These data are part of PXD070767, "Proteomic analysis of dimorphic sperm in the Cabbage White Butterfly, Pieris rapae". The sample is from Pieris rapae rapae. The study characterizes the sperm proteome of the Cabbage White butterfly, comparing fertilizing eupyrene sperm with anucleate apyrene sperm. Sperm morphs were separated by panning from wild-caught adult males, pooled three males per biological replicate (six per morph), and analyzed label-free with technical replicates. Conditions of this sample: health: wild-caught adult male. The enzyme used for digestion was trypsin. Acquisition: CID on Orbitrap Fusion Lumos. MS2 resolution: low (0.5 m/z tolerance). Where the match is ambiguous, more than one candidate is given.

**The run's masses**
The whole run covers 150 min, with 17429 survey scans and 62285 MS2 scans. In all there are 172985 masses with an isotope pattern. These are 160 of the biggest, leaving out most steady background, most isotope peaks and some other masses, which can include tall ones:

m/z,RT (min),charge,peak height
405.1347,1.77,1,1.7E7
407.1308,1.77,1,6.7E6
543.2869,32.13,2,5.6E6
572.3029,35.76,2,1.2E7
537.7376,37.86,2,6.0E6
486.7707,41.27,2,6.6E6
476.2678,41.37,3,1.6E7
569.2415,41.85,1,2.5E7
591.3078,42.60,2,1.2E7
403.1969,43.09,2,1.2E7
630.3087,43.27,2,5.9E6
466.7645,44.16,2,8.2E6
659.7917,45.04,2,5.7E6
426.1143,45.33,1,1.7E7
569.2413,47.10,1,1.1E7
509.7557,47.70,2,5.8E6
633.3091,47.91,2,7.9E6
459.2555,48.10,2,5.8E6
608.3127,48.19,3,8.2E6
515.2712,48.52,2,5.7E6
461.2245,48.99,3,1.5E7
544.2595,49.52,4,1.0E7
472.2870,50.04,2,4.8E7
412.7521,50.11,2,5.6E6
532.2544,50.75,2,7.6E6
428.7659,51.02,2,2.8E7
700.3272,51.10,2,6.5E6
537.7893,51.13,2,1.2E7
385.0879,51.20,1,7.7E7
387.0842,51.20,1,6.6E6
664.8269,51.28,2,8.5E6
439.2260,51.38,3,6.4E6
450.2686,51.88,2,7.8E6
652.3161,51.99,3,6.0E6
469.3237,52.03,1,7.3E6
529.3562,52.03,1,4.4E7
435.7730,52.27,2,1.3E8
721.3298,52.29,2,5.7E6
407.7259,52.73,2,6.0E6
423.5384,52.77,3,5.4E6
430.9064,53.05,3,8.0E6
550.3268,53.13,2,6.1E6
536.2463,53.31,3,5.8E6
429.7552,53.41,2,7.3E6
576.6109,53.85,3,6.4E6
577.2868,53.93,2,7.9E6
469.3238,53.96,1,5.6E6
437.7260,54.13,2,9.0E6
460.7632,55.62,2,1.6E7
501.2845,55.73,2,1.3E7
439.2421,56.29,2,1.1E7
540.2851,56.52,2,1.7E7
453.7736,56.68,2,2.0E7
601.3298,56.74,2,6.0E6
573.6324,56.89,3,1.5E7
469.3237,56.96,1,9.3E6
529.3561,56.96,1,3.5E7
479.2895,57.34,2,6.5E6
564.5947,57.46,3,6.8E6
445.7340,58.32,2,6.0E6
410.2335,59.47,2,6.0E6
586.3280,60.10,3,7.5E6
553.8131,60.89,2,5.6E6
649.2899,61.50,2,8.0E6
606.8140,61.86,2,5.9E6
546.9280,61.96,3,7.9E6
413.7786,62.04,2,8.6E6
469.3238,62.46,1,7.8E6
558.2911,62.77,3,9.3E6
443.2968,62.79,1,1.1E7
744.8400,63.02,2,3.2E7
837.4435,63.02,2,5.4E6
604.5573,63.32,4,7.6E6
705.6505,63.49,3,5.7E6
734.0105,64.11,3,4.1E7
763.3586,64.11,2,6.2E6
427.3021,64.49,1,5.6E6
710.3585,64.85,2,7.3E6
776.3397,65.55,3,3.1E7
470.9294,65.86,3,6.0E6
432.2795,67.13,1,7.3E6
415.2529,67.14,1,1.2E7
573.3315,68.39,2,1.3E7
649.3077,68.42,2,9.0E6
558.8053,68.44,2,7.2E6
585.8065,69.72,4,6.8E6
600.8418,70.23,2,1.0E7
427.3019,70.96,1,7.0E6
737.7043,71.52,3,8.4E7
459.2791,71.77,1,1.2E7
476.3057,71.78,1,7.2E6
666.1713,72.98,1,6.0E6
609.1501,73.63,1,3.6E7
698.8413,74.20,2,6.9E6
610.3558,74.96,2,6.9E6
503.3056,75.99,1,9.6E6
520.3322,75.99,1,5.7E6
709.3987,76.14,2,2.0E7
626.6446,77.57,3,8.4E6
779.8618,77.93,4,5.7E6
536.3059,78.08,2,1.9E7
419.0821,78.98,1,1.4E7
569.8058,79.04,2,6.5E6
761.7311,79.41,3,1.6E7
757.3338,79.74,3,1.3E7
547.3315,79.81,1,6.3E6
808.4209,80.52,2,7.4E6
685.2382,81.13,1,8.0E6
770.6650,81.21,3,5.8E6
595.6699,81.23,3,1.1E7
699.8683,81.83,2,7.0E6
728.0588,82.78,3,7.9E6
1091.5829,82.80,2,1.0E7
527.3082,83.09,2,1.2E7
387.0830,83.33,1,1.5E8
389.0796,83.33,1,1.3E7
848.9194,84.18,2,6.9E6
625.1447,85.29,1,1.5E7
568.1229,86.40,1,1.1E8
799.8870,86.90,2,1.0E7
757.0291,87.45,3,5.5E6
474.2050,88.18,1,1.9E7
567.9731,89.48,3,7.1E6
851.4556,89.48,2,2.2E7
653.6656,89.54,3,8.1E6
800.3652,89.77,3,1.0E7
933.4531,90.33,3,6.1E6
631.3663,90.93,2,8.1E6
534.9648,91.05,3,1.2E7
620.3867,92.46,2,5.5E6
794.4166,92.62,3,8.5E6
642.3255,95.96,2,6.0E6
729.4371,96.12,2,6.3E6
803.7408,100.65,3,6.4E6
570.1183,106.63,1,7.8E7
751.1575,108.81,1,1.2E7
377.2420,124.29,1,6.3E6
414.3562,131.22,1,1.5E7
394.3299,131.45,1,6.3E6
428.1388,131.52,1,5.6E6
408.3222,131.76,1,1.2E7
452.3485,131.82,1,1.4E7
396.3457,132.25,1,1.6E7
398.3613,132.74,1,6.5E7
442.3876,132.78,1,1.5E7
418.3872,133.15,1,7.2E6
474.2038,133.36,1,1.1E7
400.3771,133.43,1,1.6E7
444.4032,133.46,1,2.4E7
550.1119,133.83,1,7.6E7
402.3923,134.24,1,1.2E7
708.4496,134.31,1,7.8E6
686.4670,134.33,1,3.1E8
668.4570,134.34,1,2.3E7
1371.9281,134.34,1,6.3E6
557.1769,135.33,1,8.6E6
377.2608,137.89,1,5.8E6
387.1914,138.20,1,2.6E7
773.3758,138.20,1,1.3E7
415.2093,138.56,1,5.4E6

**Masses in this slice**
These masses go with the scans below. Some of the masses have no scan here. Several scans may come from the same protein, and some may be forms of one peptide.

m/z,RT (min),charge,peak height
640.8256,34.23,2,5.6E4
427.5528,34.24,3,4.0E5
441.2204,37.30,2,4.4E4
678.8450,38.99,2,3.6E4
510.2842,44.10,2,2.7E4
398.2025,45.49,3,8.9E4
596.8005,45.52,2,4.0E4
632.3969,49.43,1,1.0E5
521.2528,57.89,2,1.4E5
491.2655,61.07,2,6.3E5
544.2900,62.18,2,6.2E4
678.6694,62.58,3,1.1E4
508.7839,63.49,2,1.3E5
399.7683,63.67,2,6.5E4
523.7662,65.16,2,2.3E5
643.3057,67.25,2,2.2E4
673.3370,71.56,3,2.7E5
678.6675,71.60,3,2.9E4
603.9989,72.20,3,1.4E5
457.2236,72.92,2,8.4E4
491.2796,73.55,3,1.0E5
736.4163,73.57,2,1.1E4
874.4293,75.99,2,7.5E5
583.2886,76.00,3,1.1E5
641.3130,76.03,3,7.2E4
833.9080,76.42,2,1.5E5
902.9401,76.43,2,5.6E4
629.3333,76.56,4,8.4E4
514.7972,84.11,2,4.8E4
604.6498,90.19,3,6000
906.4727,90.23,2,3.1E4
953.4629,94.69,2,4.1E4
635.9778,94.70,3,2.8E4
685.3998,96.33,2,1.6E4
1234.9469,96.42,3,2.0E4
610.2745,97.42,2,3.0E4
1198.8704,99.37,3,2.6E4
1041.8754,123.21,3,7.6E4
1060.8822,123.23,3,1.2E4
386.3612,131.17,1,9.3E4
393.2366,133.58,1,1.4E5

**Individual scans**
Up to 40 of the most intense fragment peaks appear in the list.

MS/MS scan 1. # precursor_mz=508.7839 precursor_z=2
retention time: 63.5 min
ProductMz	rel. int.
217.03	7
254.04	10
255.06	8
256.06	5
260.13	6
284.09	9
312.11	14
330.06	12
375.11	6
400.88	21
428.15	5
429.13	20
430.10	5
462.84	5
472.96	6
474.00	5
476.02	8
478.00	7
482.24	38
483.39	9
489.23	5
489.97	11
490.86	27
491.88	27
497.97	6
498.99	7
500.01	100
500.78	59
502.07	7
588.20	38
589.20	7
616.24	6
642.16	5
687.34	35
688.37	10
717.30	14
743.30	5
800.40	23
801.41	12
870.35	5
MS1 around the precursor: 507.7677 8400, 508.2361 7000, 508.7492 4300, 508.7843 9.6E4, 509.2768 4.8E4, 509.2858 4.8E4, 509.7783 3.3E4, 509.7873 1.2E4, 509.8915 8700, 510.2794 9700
Candidate peptides: {"DTLVNVDIK": "99%"}
Annotation: 500.01 (parent-H2O++), 588.20 (y5+), 687.34 (y6+), 800.40 (y7+), 400.88 (y7++), 429.13 (b4+), 312.11 (b3-H2O+), 801.41 (y7+ isotope), 330.06 (b3+), 688.37 (y6+ isotope), 217.03 (b2+), 589.20 (y5+ isotope), 260.13 (y2+), 375.11 (y3+), 870.35 (b8+), 430.10 (b4+ isotope), 642.16 (b6+)

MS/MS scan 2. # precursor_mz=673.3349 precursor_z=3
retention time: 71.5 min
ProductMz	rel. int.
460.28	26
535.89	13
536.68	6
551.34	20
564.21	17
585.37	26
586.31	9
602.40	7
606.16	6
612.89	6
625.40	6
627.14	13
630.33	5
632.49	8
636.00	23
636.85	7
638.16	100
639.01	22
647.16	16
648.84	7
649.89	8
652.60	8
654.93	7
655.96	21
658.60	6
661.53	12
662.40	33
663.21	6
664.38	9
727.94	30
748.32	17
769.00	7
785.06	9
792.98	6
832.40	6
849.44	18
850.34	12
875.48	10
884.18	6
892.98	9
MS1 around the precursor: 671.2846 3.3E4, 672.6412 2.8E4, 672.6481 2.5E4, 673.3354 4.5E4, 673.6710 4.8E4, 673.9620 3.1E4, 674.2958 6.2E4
Candidate peptides: {"LHPMSQFSAAVTALNSESK": "90%"}
Annotation: 662.40 (b13-H2O++ or y13++), 727.94 (b14++), 585.37 (b11++), 636.00 (b12++ or y18+++), 849.44 (y8+), 564.21 (y5+), 748.32 (y7+), 535.89 (b10++), 850.34 (y8+ isotope), 785.06 (b15++), 892.98 (b17++), 832.40 (y8-NH3+)

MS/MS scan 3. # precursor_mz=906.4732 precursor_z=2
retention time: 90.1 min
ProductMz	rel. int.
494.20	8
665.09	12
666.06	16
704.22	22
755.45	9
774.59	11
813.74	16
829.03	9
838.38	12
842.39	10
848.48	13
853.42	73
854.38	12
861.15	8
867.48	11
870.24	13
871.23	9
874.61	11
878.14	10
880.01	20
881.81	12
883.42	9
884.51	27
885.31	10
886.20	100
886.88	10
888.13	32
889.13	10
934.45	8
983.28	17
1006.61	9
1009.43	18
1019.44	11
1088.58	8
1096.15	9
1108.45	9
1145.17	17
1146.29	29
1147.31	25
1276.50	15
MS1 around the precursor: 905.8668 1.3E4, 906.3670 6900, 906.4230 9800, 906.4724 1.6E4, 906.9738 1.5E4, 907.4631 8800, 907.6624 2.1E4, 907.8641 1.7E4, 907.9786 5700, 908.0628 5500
Candidate peptides: {"SVVSYEQSDLPLFSLK": "90%"}
Annotation: 704.22 (y6+), 1276.50 (y11+), 665.09 (b6+), 1019.44 (y9+), 1108.45 (b10+), 494.20 (y4+)

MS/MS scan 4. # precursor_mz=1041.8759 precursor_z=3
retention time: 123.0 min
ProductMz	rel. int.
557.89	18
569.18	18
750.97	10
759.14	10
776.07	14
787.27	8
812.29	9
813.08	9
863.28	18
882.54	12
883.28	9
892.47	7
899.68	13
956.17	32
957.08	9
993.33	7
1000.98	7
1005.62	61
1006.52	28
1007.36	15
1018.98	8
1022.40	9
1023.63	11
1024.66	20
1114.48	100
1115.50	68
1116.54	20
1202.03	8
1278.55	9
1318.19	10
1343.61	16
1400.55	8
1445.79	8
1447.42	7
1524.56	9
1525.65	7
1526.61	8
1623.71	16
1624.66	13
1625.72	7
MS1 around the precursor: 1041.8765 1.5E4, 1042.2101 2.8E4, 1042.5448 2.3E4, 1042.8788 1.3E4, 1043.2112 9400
Candidate peptides: {"GGDEPLPEGLFWLLVTGEVPTEAQVAAISK": "60%"}
Annotation: 1114.48 (y11+), 1115.50 (y11+ isotope), 1005.62 (b19++), 956.17 (b18++), 557.89 (y11++), 569.18 (b6+), 863.28 (b16++), 1623.71 (b15+), 1624.66 (b15+ isotope), 882.54 (b17-H2O++), 1318.19 (b25++), 750.97 (y15++), 1278.55 (y24++), 1524.56 (b14+), 812.29 (b15++), 787.27 (y8+), 1445.79 (b28++), 1525.65 (b14+ isotope)

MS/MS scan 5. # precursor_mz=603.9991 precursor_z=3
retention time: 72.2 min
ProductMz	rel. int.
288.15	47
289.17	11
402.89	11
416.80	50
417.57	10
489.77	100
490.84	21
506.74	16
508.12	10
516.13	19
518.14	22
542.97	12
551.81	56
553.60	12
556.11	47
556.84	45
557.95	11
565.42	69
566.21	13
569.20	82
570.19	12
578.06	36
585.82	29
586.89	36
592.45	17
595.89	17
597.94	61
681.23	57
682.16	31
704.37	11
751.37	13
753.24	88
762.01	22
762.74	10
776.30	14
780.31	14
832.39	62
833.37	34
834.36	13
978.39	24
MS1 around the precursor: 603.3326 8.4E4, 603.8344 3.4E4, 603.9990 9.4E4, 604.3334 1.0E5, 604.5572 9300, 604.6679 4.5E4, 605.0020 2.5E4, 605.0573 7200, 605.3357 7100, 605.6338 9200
Candidate peptides: {"LLNHILQPTVYDDIR": "99%"}
Annotation: 489.77 (y8++), 565.42 (b10++), 832.39 (b7+), 597.94 (parent-H2O+++), 681.23 (y5+), 416.80 (b7++), 288.15 (y2+), 833.37 (b7+ isotope), 682.16 (y5+ isotope), 978.39 (y8+), 762.01 (b13++), 518.14 (y4+), 516.13 (b9++), 506.74 (b9-H2O++), 780.31 (y6+), 553.60 (y9++), 704.37 (b6+)

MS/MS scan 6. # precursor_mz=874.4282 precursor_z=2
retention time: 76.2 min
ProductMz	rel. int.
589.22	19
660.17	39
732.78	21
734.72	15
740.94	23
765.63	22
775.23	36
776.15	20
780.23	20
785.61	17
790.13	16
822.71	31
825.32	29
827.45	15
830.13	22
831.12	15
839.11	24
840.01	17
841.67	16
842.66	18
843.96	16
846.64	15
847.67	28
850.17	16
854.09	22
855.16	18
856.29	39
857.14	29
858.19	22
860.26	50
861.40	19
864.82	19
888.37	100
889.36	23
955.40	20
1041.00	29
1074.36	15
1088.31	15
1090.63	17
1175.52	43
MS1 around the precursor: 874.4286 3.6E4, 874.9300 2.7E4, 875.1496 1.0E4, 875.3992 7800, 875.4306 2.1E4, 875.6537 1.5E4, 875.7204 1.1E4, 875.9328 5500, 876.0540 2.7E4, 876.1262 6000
Candidate peptides: {"GLIC(+57.02)ETSVLDADEGIR": "90%"}
Annotation: 888.37 (y8+), 860.26 (b8+), 1175.52 (y11+), 660.17 (y6+), 775.23 (y7+), 889.36 (y8+ isotope), 732.78 (y13++), 776.15 (y7+ isotope), 955.40 (b9-H2O+), 589.22 (y5+), 861.40 (b8+ isotope), 1088.31 (b10+), 1074.36 (y10+)

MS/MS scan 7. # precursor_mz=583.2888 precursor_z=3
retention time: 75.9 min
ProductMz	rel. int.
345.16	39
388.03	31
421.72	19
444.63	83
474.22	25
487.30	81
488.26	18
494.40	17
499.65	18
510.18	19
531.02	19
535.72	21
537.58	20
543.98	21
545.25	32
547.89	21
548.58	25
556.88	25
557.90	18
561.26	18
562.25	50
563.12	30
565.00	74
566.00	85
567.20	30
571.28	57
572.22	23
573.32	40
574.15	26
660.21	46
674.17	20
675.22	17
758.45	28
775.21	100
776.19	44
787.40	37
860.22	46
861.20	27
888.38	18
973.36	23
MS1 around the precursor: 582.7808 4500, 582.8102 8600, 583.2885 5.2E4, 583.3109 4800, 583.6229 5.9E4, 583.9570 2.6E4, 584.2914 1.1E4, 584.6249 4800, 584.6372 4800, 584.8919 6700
Same neutral mass as scan 6, in a different charge state and at about the same time. Shared peaks include that scan's b8+, y6+, y7+ and y8+.
Candidate peptides: {"GLIC(+57.02)ETSVLDADEGIR": "99%"}
Annotation: 775.21 (y7+), 444.63 (y8++), 487.30 (b9++), 571.28 (b11-H2O++ or y5-H2O+), 860.22 (b8+), 660.21 (y6+), 776.19 (y7+ isotope), 573.32 (b5+), 345.16 (y3+), 787.40 (b15++), 861.20 (b8+ isotope), 474.22 (y4+), 973.36 (b9+), 535.72 (b10-H2O++), 674.17 (b6+), 537.58 (y10++), 421.72 (b8-H2O++), 888.38 (y8+), 494.40 (y9++)

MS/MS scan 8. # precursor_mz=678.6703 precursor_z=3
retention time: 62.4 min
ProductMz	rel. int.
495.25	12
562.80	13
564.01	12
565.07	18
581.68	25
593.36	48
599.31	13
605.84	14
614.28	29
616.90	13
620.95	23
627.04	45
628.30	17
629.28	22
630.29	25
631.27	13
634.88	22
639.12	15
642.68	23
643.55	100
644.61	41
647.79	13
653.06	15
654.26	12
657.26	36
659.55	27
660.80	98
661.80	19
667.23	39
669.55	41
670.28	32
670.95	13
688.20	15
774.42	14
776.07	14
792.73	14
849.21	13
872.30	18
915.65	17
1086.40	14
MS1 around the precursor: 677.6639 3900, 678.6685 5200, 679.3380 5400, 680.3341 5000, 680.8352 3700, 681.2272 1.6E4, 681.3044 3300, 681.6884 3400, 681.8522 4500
Candidate peptides: {"LHPM(+15.99)SQFSAAVTALNSESK": "80%"}
Annotation: 643.55 (b12++), 593.36 (b11++), 670.28 (b13-H2O++), 1086.40 (b10+), 495.25 (b4+)

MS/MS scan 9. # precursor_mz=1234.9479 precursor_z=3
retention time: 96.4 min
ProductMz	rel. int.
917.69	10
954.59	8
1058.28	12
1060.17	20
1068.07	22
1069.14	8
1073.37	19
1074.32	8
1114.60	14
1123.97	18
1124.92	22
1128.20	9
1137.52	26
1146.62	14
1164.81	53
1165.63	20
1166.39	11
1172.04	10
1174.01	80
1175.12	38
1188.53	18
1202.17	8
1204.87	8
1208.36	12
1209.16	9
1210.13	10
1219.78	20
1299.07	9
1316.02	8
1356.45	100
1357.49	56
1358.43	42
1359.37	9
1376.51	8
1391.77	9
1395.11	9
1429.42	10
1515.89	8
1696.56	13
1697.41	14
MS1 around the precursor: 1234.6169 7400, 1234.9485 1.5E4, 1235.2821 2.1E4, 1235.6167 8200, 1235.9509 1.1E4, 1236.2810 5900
Candidate peptides: {"TYTIHPQPPSFC(+57.02)PGLPINILVPADPC(+57.02)PAC(+57.02)IEAR picked at isotope +1": "80%", "TYTIHPQPPSFC(+57.02)PGLPIN(+0.98)ILVPADPC(+57.02)PAC(+57.02)IEAR": "10%"}
Annotation (best match): 1356.45 (y12+), 1174.01 (b21++), 1357.49 (y12+ isotope), 1137.52 (y21++), 1060.17 (y19++), 1073.37 (y9+), 1188.53 (y10+), 1123.97 (b20++), 1146.62 (y31+++), 1697.41 (b15+ isotope), 1696.56 (b15+), 1429.42 (b12+), 1128.20 (y21-H2O++), 1074.32 (y9+ isotope)

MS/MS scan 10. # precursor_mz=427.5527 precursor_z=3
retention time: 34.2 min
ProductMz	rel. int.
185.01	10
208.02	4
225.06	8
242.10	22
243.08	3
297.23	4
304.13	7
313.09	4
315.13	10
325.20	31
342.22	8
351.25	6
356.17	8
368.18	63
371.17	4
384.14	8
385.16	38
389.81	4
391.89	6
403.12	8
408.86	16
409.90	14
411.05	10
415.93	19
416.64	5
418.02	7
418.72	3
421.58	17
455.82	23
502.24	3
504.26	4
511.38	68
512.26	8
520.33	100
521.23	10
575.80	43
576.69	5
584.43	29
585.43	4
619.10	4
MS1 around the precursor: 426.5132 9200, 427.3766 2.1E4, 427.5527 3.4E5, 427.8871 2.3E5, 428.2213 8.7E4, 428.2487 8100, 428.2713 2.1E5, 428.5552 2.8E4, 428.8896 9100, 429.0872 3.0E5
Candidate peptides: {"LQEYKDTVER": "99%"}
Annotation: 520.33 (y8++), 584.43 (y9++), 455.82 (y7++), 242.10 (b2+), 421.58 (parent-H2O+++), 225.06 (b2-NH3+), 403.12 (y3+), 304.13 (y2+), 371.17 (b3+), 504.26 (y4+)

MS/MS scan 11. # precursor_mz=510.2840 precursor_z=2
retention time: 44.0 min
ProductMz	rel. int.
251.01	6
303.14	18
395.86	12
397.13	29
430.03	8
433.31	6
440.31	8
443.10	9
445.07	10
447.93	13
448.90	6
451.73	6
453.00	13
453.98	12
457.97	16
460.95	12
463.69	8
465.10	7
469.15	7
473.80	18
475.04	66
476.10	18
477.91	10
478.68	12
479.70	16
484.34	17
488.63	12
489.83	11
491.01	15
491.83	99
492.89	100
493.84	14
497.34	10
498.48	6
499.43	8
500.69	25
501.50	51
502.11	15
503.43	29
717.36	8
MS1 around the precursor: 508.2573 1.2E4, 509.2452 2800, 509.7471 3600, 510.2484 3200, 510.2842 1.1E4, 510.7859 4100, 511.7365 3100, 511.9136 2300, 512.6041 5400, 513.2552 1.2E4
Candidate peptides: {"LLNFNDKR": "50%"}
Annotation: 501.50 (parent-H2O++), 303.14 (y2+), 717.36 (b6+)

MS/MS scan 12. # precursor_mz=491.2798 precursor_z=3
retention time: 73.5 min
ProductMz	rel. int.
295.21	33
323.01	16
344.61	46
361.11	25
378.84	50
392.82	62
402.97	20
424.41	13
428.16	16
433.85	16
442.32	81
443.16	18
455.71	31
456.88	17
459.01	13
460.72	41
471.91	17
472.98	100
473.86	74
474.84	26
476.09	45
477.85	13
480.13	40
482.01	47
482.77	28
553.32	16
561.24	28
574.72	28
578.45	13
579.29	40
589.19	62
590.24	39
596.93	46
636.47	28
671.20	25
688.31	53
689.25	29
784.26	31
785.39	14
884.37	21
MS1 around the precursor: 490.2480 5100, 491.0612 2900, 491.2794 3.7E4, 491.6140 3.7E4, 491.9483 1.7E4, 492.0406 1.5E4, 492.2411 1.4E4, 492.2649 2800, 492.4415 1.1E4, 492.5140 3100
Candidate peptides: {"VTDKNLLVIDWR": "99%"}
Annotation: 442.32 (b8++), 392.82 (b7++), 589.19 (y4+), 688.31 (y5+), 344.61 (y5++), 476.09 (y3+), 579.29 (y9++), 295.21 (y4++), 784.26 (b7+), 689.25 (y5+ isotope), 636.47 (y10++), 671.20 (b6+ or y5-NH3+), 361.11 (y2+), 785.39 (b7+ isotope)

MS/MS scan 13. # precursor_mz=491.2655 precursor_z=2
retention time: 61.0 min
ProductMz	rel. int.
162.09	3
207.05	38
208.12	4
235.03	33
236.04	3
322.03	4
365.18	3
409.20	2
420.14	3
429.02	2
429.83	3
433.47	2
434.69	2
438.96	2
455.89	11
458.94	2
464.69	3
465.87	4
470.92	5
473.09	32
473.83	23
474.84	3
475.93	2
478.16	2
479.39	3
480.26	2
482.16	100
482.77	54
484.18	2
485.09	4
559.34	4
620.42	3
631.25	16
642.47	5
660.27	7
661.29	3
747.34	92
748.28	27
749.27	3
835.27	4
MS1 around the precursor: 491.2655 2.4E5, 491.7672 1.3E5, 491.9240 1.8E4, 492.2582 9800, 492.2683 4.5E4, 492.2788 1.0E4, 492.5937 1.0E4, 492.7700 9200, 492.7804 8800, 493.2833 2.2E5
Candidate peptides: {"SFSTDALIK": "40%"}
Annotation: 482.16 (parent-H2O++), 747.34 (y7+), 207.05 (a2+), 235.03 (b2+), 748.28 (y7+ isotope), 660.27 (y6+), 559.34 (y5+), 835.27 (b8+), 322.03 (b3+), 661.29 (y6+ isotope)

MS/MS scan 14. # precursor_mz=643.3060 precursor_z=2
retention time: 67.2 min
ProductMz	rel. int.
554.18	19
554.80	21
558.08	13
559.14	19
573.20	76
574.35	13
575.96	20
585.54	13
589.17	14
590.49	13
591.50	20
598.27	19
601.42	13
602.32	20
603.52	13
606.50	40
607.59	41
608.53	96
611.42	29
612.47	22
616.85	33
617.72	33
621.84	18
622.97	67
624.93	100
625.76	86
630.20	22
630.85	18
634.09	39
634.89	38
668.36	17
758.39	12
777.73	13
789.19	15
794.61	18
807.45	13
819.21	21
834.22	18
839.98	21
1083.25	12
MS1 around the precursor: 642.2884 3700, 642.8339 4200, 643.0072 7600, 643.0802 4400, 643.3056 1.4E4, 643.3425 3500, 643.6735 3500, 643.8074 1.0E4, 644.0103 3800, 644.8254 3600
Candidate peptides: {"DTNYNDFVIGK": "60%"}
Annotation: 634.09 (parent-H2O++)

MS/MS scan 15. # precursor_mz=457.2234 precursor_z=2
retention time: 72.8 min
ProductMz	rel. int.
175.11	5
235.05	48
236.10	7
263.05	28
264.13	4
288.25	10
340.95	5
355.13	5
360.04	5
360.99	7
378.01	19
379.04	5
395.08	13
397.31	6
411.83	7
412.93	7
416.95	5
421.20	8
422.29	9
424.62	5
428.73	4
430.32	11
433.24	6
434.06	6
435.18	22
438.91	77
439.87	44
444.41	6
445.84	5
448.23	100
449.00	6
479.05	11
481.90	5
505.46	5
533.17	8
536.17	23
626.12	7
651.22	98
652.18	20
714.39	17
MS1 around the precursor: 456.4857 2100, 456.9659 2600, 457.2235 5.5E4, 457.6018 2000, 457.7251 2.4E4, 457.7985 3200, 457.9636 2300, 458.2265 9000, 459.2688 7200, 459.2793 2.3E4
Candidate peptides: {"DFDTFIR": "99%"}
Annotation: 448.23 (parent-H2O++), 651.22 (y5+), 235.05 (a2+), 263.05 (b2+), 536.17 (y4+), 435.18 (y3+), 652.18 (y5+ isotope), 378.01 (b3+), 479.05 (b4+), 288.25 (y2+), 626.12 (b5+), 360.04 (b3-H2O+), 379.04 (b3+ isotope), 175.11 (y1+)

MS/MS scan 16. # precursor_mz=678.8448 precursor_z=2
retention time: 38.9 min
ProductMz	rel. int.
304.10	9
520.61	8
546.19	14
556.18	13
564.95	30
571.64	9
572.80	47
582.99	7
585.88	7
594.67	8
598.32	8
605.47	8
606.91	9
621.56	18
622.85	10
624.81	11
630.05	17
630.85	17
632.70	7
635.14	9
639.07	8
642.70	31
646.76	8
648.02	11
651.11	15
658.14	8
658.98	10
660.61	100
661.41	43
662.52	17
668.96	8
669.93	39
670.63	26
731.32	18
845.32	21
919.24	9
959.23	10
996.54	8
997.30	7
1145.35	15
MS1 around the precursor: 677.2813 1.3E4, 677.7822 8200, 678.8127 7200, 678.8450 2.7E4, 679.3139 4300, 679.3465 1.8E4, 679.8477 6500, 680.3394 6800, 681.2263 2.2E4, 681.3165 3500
Candidate peptides: {"IVNANNGQLEER": "99%"}
Annotation: 572.80 (y10++), 669.93 (parent-H2O++), 845.32 (y7+), 731.32 (y6+), 546.19 (y4+), 304.10 (y2+)

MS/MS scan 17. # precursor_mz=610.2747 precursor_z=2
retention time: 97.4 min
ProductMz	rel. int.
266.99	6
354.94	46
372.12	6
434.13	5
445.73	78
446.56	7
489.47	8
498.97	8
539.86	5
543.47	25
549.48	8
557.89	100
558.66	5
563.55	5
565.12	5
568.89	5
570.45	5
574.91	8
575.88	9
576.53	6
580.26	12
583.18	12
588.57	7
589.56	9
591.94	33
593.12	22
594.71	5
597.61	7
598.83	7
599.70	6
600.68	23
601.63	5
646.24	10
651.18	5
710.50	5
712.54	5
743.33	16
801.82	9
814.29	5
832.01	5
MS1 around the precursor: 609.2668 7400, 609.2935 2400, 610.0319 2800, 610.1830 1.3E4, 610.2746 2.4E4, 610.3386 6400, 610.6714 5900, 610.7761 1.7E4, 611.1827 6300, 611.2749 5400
Candidate peptides: no peptide assigned

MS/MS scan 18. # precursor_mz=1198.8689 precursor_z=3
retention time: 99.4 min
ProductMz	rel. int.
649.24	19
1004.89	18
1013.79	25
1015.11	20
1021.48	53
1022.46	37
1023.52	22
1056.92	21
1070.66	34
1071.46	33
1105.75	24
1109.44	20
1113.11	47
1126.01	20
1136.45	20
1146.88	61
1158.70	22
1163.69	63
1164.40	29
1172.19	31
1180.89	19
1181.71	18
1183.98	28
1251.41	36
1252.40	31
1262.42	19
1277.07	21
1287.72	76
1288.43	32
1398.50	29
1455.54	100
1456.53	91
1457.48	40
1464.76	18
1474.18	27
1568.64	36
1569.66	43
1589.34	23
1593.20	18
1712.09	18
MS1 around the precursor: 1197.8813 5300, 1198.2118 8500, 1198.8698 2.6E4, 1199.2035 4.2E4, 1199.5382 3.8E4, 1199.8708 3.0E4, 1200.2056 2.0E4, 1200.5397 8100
Candidate peptides: {"GIGAIDENKDWSANYC(+57.02)TMLGFDDPQFTELMR": "90%"}
Annotation: 1455.54 (y12+), 1456.53 (y12+ isotope), 1287.72 (b23++), 1163.69 (b21-H2O++), 1021.48 (y8+), 1569.66 (y13+ isotope), 1022.46 (y8+ isotope), 1251.41 (y10+), 1568.64 (y13+), 1070.66 (b19++), 1172.19 (b21++), 1252.40 (y10+ isotope), 1398.50 (y11+), 1013.79 (b18++), 1136.45 (y9+), 649.24 (y5+), 1004.89 (b18-H2O++), 1464.76 (b26-H2O++)

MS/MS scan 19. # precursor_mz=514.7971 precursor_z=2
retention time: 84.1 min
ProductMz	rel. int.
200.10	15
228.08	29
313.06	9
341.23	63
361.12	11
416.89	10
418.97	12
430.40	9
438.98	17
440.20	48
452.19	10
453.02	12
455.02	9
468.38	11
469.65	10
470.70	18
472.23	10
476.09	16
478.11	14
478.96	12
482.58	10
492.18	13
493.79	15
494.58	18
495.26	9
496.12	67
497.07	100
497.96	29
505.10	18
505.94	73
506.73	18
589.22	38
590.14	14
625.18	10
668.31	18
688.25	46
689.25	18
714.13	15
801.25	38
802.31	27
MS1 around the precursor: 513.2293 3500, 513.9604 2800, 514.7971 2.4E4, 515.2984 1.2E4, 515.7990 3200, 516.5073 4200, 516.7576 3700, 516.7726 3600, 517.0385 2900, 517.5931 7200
Compared with scan 12, the neutral mass is about 443.24 Da lighter. Recurring here: that scan's y2+, y3+, y4+ and y5+. Moved by the same mass: scan 12's b7+ to 341.23 (b3+ here).
Candidate peptides: {"NLLVIDWR": "99%"}
Annotation: 505.94 (parent-H2O++), 341.23 (b3+), 440.20 (b4+), 688.25 (y5+), 589.22 (y4+), 801.25 (y6+), 228.08 (b2+), 668.31 (b6+), 689.25 (y5+ isotope), 476.09 (y3+), 200.10 (a2+), 590.14 (y4+ isotope), 361.12 (y2+), 313.06 (a3+)

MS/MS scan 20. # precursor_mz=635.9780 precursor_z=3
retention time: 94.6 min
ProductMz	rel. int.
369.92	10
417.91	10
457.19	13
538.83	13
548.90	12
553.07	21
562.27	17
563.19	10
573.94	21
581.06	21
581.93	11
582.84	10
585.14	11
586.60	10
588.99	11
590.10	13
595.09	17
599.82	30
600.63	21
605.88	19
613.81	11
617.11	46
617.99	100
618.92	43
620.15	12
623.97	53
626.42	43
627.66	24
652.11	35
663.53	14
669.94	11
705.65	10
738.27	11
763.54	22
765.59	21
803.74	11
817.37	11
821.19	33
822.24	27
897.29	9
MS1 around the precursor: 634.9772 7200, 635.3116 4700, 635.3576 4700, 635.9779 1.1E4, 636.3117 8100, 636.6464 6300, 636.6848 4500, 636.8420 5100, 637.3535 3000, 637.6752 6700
Candidate peptides: {"FLTDLFESSTLAYDQR": "90%"}
Annotation: 652.11 (y5+), 581.06 (y4+), 663.53 (b12++), 590.10 (b5+), 585.14 (y10++), 417.91 (y3+)

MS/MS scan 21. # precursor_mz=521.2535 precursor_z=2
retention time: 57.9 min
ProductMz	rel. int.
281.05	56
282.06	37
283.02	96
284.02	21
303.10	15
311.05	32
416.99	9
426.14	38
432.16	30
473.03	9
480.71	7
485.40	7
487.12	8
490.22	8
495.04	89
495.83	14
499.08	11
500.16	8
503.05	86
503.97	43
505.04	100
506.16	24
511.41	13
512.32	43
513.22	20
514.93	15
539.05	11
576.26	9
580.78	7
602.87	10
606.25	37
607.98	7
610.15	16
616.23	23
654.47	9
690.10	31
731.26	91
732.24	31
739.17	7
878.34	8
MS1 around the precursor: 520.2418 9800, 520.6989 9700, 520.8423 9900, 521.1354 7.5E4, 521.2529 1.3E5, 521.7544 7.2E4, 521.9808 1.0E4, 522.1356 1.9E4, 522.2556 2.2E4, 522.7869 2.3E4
Candidate peptides: {"YFDLAEQR": "99%"}
Annotation: 283.02 (a2+), 731.26 (y6+), 503.05 (y4+), 512.32 (parent-H2O++), 426.14 (b3+), 311.05 (b2+), 732.24 (y6+ isotope), 432.16 (y3+), 616.23 (y5+), 610.15 (b5+), 303.10 (y2+), 539.05 (b4+), 878.34 (y7+), 739.17 (b6+)

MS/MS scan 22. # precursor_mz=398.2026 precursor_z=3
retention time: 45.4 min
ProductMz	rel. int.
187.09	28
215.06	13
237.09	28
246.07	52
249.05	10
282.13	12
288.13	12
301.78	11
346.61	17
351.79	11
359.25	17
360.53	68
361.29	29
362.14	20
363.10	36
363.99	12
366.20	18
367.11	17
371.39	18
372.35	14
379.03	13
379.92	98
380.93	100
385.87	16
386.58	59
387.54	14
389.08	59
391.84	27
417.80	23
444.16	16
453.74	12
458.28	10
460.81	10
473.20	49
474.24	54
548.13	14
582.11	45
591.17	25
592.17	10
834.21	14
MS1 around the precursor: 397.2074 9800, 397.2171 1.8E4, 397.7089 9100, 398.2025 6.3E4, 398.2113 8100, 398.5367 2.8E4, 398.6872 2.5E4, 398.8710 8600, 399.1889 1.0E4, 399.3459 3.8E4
Candidate peptides: {"KAEDFENLAR": "99%"}
Annotation: 360.53 (b6++), 474.24 (b8++), 246.07 (y2+), 473.20 (y4+), 237.09 (y4++), 591.17 (b5+), 417.80 (b7++), 359.25 (y3+), 444.16 (b4+), 834.21 (b7+), 351.79 (b6-H2O++), 301.78 (y5++), 592.17 (b5+ isotope)

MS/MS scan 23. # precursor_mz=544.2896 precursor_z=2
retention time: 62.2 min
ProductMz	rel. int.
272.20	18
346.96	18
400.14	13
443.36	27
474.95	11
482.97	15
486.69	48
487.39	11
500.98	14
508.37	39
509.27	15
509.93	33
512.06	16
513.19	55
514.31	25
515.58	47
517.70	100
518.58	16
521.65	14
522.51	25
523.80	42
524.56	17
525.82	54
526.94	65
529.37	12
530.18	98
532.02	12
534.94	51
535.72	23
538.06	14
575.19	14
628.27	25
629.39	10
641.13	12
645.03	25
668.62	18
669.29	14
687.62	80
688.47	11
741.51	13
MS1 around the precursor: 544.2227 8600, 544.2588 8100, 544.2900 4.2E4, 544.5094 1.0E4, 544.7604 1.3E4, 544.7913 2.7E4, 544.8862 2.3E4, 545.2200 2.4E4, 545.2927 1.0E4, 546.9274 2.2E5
Candidate peptides: {"SITGTDLAGPR": "98%"}
Annotation: 513.19 (y5+), 534.94 (parent-H2O++), 628.27 (y6+), 514.31 (y5+ isotope), 272.20 (y2+), 575.19 (b6+), 500.98 (y10++), 400.14 (y4+), 629.39 (y6+ isotope)

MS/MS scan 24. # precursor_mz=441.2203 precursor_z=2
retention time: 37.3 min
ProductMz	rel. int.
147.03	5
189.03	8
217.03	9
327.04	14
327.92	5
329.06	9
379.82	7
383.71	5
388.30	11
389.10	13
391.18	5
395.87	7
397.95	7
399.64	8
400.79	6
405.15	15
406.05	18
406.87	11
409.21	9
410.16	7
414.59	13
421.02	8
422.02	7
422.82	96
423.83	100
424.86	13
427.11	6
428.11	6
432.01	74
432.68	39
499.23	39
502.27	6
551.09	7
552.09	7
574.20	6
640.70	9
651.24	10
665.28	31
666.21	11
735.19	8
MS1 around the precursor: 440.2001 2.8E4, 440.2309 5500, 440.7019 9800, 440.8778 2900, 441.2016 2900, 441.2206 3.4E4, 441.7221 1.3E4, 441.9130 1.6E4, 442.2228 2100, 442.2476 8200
Candidate peptides: {"DTYNLQK": "95%"}
Annotation: 432.01 (parent-H2O++), 665.28 (y5+), 666.21 (y5+ isotope), 388.30 (y3+), 217.03 (b2+), 189.03 (a2+), 735.19 (b6+), 502.27 (y4+), 383.71 (y6++), 147.03 (y1+)

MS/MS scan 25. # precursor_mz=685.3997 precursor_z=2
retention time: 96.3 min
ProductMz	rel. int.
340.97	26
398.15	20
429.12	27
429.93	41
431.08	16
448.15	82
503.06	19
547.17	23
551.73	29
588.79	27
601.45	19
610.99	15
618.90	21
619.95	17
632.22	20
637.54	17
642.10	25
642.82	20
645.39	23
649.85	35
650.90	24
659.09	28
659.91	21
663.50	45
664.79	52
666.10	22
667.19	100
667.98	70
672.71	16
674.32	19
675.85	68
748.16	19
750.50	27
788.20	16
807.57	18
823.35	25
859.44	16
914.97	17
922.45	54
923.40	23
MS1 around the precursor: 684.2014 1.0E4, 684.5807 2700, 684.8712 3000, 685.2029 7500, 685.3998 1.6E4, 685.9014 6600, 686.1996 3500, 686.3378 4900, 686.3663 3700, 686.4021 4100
Candidate peptides: {"(+57.02)-ALGVLAQLVWSR": "40%"}
Annotation: 448.15 (y3+), 922.45 (b9+), 823.35 (b8+), 547.17 (y4+), 923.40 (b9+ isotope), 398.15 (b4+), 859.44 (y7+), 788.20 (y6+)

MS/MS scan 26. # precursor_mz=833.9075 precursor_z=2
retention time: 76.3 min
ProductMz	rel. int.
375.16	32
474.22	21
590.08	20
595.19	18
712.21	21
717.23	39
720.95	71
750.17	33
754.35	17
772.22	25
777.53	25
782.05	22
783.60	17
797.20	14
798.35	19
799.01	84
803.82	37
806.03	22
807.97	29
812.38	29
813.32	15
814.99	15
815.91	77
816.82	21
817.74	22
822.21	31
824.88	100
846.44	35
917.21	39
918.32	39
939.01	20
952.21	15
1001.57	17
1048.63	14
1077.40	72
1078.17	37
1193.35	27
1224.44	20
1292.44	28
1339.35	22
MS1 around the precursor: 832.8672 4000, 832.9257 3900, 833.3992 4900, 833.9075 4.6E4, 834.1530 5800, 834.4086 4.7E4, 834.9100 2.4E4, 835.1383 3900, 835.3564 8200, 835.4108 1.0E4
Candidate peptides: {"LLTDFC(+57.02)AENEVLSR": "99%"}
Annotation: 824.88 (parent-H2O++), 1077.40 (y9+), 720.95 (y12++), 917.21 (y8+), 717.23 (y6+), 846.44 (y7+), 750.17 (b6+), 375.16 (y3+), 1292.44 (b11+), 1193.35 (b10+), 777.53 (y13++), 1339.35 (y11+), 474.22 (y4+), 590.08 (b5+), 1224.44 (y10+)

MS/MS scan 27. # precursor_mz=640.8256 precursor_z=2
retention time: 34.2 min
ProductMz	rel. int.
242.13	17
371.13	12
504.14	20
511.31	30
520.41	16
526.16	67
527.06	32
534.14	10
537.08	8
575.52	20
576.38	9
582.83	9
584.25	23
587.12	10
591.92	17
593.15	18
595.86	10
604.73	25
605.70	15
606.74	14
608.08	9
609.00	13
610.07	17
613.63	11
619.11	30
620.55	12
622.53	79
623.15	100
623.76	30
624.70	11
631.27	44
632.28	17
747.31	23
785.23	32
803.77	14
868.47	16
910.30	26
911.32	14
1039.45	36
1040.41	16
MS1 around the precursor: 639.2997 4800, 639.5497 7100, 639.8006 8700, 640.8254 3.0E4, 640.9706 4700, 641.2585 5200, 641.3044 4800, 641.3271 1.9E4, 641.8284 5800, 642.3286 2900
Same neutral mass as scan 10, at another charge and at about the same time. Recurring here: scan 10's b2+, b3+, y4+, y8++ and y9++.
Candidate peptides: {"LQEYKDTVER": "99%"}
Annotation: 1039.45 (y8+), 511.31 (y8-H2O++), 619.11 (y5+), 910.30 (y7+), 747.31 (y6+), 584.25 (y9++), 504.14 (y4+), 242.13 (b2+), 1040.41 (y8+ isotope), 520.41 (y8++), 911.32 (y7+ isotope), 371.13 (b3+), 534.14 (b4+)

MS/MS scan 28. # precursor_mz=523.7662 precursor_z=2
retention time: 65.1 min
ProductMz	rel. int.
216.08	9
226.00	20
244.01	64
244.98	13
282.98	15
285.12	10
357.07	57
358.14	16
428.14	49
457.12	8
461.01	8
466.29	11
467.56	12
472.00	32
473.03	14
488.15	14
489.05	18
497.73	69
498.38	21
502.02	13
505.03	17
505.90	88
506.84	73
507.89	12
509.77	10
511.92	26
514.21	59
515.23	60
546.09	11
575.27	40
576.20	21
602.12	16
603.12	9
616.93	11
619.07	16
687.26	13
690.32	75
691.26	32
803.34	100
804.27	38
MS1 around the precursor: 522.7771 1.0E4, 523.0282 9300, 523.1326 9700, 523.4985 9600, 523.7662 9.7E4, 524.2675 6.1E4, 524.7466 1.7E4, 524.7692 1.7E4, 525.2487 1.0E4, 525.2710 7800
Candidate peptides: {"NELDFPGVR": "99%"}
Annotation: 803.34 (y7+), 690.32 (y6+), 244.01 (b2+), 357.07 (b3+), 428.14 (y4+), 575.27 (y5+), 804.27 (y7+ isotope), 691.26 (y6+ isotope), 472.00 (b4+), 576.20 (y5+ isotope), 226.00 (b2-H2O+), 619.07 (b5+), 602.12 (b5-NH3+), 358.14 (b3+ isotope), 473.03 (b4+ isotope), 216.08 (a2+)

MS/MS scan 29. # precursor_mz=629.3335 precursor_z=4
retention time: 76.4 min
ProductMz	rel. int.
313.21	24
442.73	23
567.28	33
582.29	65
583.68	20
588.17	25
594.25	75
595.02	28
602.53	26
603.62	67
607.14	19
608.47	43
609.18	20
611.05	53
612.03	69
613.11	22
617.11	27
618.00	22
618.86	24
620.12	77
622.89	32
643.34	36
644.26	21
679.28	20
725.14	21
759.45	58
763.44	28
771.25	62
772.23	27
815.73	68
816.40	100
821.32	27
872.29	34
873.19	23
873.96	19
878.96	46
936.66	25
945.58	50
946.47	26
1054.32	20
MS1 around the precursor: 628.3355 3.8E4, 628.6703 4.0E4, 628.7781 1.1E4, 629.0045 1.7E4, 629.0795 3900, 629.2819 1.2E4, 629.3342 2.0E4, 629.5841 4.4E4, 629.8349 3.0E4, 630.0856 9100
Candidate peptides: {"VKNPWPNVDSHSGVLLQYYGLK": "90%"}
Annotation: 816.40 (b15++), 582.29 (b16+++), 771.25 (y6+), 759.45 (b14++), 945.58 (y17++), 643.34 (y5+), 872.29 (b16++), 763.44 (y20+++), 772.23 (y6+ isotope), 936.66 (b17++ or y17-H2O++), 313.21 (b5++), 442.73 (y7++), 725.14 (y19+++), 679.28 (b18+++)

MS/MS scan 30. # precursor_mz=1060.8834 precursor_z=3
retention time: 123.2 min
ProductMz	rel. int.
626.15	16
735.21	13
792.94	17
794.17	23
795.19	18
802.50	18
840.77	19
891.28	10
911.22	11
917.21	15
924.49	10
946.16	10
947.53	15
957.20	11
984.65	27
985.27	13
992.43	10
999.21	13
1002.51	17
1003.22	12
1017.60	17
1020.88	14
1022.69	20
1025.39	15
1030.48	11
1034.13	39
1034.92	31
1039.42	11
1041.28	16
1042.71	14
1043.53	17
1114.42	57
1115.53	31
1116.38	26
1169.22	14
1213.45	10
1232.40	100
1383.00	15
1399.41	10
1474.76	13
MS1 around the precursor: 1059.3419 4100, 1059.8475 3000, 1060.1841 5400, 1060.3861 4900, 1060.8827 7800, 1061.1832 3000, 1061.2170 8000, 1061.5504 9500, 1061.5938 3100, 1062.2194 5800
Candidate peptides: {"(+57.02)-GGDEPLPEGLFWLLVTGEVPTEAQVAAISK": "35%"}
Annotation: 1114.42 (y11+), 1034.13 (b19++), 1115.53 (y11+ isotope), 984.65 (b18++), 840.77 (b15++), 1017.60 (y10+), 626.15 (b6+), 1399.41 (y14+), 1213.45 (y12+), 891.28 (b9-H2O+ or b16++)

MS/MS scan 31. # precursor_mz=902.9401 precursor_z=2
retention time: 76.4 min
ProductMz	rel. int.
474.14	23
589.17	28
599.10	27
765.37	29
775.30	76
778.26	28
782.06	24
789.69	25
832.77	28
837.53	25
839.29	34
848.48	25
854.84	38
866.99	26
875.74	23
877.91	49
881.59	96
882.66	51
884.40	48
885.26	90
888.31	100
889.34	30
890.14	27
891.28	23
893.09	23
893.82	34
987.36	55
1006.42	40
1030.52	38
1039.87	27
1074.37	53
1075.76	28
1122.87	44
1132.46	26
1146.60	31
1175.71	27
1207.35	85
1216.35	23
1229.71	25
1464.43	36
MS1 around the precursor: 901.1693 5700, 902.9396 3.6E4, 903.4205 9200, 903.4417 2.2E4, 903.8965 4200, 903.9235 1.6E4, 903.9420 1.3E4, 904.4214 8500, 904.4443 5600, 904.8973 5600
Relative to scan 7, the neutral mass is about 57.02 Da heavier. The peaks in common include that scan's y4+, y7+ and y8+. Shifted by that mass: that scan's b9+ to 1030.52.
Candidate peptides: {"(+57.02)-GLIC(+57.02)ETSVLDADEGIR": "65%"}
Annotation: 888.31 (y8+), 775.30 (y7+), 987.36 (y9+), 1074.37 (y10+), 1030.52 (b9+), 1464.43 (y13+), 893.82 (parent-H2O++), 889.34 (y8+ isotope), 589.17 (y5+), 1175.71 (y11+), 789.69 (y14++), 1216.35 (b11+), 474.14 (y4+)

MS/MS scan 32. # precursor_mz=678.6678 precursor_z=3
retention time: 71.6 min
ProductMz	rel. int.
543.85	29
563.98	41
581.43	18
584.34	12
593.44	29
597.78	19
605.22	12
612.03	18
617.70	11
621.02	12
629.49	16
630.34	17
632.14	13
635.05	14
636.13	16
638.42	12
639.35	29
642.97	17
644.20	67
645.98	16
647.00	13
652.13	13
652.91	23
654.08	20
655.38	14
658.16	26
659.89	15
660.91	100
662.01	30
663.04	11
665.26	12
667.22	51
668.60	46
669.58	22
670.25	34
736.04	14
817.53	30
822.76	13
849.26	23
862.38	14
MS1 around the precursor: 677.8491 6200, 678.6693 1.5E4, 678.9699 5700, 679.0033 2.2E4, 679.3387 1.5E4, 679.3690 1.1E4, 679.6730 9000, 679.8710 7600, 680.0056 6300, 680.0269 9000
Against scan 2, this peptide measures about 16.00 Da heavier. The peaks in common include scan 2's y5+ and y8+. Shifted by that mass, divided by the ion's charge: scan 2's b10++ to 543.85, b11++ to 593.44, b14++ to 736.04.
Candidate peptides: {"LHPM(+15.99)SQFSAAVTALNSESK": "85%"}
Annotation: 644.20 (b12++), 563.98 (y5+), 593.44 (b11++), 543.85 (b10++), 849.26 (y8+), 736.04 (b14++)

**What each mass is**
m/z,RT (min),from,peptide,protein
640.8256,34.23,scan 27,LQEYKDTVER,Receptor expression-enhancing protein (A0A821MNF4)
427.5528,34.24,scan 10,LQEYKDTVER,Receptor expression-enhancing protein (A0A821MNF4)
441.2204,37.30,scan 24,DTYNLQK,Methionine-rich storage protein (A0A821S0M1)
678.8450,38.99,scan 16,IVNANNGQLEER,ODAD1 central coiled coil region domain-containing protein (A0A9P0TPM9)
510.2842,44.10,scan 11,LLNFNDKR (only a guess),"Methionine-rich storage protein (A0A821S0M1), if the peptide is right"
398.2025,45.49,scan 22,KAEDFENLAR,Methionine-rich storage protein (A0A821S0M1)
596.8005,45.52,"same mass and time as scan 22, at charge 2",KAEDFENLAR,Methionine-rich storage protein (A0A821S0M1)
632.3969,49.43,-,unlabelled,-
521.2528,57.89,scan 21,YFDLAEQR,Receptor expression-enhancing protein (A0A821MNF4)
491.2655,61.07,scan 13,SFSTDALIK (only a guess),"Citrate synthase (A0A9P0TU20), if the peptide is right"
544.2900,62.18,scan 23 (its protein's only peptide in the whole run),SITGTDLAGPR,Transmembrane protein 151B (A0A9P0TLT3) (rests on one peptide)
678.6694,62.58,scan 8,LHPM(+15.99)SQFSAAVTALNSESK (uncertain),"Citrate synthase (A0A9P0TU20), if the peptide is right"
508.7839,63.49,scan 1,DTLVNVDIK,Methionine-rich storage protein (A0A821S0M1)
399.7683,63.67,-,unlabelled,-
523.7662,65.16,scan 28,NELDFPGVR,Methionine-rich storage protein (A0A821S0M1)
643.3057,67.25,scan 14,DTNYNDFVIGK (uncertain),"Methionine-rich storage protein (A0A821S0M1), if the peptide is right"
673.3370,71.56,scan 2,LHPMSQFSAAVTALNSESK,Citrate synthase (A0A9P0TU20)
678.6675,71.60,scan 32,LHPM(+15.99)SQFSAAVTALNSESK,Citrate synthase (A0A9P0TU20)
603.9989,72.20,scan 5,LLNHILQPTVYDDIR,Methionine-rich storage protein (A0A821S0M1)
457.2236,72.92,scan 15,DFDTFIR,Methionine-rich storage protein (A0A821S0M1)
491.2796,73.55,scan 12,VTDKNLLVIDWR,Methionine-rich storage protein (A0A821S0M1)
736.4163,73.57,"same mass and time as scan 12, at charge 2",VTDKNLLVIDWR,Methionine-rich storage protein (A0A821S0M1)
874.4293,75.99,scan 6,GLIC(+57.02)ETSVLDADEGIR,Citrate synthase (A0A9P0TU20)
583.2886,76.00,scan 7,GLIC(+57.02)ETSVLDADEGIR,Citrate synthase (A0A9P0TU20)
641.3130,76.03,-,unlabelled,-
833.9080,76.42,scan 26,LLTDFC(+57.02)AENEVLSR,ODAD1 central coiled coil region domain-containing protein (A0A9P0TPM9) (or a close relative)
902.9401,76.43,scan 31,(+57.02)-GLIC(+57.02)ETSVLDADEGIR (uncertain),"Citrate synthase (A0A9P0TU20), if the peptide is right"
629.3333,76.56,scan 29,VKNPWPNVDSHSGVLLQYYGLK,Citrate synthase (A0A9P0TU20)
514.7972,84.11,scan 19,NLLVIDWR,Methionine-rich storage protein (A0A821S0M1)
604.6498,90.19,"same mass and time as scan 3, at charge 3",SVVSYEQSDLPLFSLK,ATP synthase subunit gamma (A0A9P0TJ27)
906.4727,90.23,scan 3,SVVSYEQSDLPLFSLK,ATP synthase subunit gamma (A0A9P0TJ27)
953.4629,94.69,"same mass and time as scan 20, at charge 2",FLTDLFESSTLAYDQR,ODAD1 central coiled coil region domain-containing protein (A0A9P0TPM9)
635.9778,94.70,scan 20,FLTDLFESSTLAYDQR,ODAD1 central coiled coil region domain-containing protein (A0A9P0TPM9)
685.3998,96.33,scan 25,(+57.02)-ALGVLAQLVWSR (only a guess),"Citrate synthase (A0A9P0TU20), if the peptide is right"
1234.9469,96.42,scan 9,TYTIHPQPPSFC(+57.02)PGLPINILVPADPC(+57.02)PAC(+57.02)IEAR picked at isotope +1 (uncertain),ODAD1 central coiled coil region domain-containing protein (A0A9P0TPM9)
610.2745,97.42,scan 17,unlabelled,-
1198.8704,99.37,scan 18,GIGAIDENKDWSANYC(+57.02)TMLGFDDPQFTELMR,Citrate synthase (A0A9P0TU20)
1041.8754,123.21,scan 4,GGDEPLPEGLFWLLVTGEVPTEAQVAAISK (uncertain),"Citrate synthase (A0A9P0TU20), if the peptide is right"
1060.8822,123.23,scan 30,(+57.02)-GGDEPLPEGLFWLLVTGEVPTEAQVAAISK (only a guess),"Citrate synthase (A0A9P0TU20), if the peptide is right"
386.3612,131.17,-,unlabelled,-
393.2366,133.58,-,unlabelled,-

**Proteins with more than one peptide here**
- Scans 1, 5, 12, 15, 19, 22, 24 and 28: 8 peptides of Methionine-rich storage protein (PMACD_LOCUS6907, A0A821S0M1, Pieris macdunnoughi). These scans cover residues 31-39, 48-62, 124-130, 205-216, 256-262, 366-375 and 454-462 of its 751 residues. Scans 11 and 14 may belong here too.
- Scans 2, 6, 7, 18, 29 and 32: 4 peptides of Citrate synthase (PIBRA_LOCUS13983, A0A9P0TU20, Pieris brassicae). These scans cover residues 79-94, 164-182, 228-258 and 396-417 of its 465 residues. Scans 4, 8, 13, 25, 30 and 31 may belong here too.
- Scans 9, 16, 20 and 26: 4 peptides of ODAD1 central coiled coil region domain-containing protein (PIBRA_LOCUS11417, A0A9P0TPM9, Pieris brassicae). These scans cover residues 127-138, 201-216, 328-341 and 469-501 of its 561 residues. 1 of the peptides could also come from a close relative.
- Scans 10, 21 and 27: 2 peptides of Receptor expression-enhancing protein (PMACD_LOCUS1754, A0A821MNF4, Pieris macdunnoughi). These scans cover residues 5-14 and 26-33 of its 196 residues.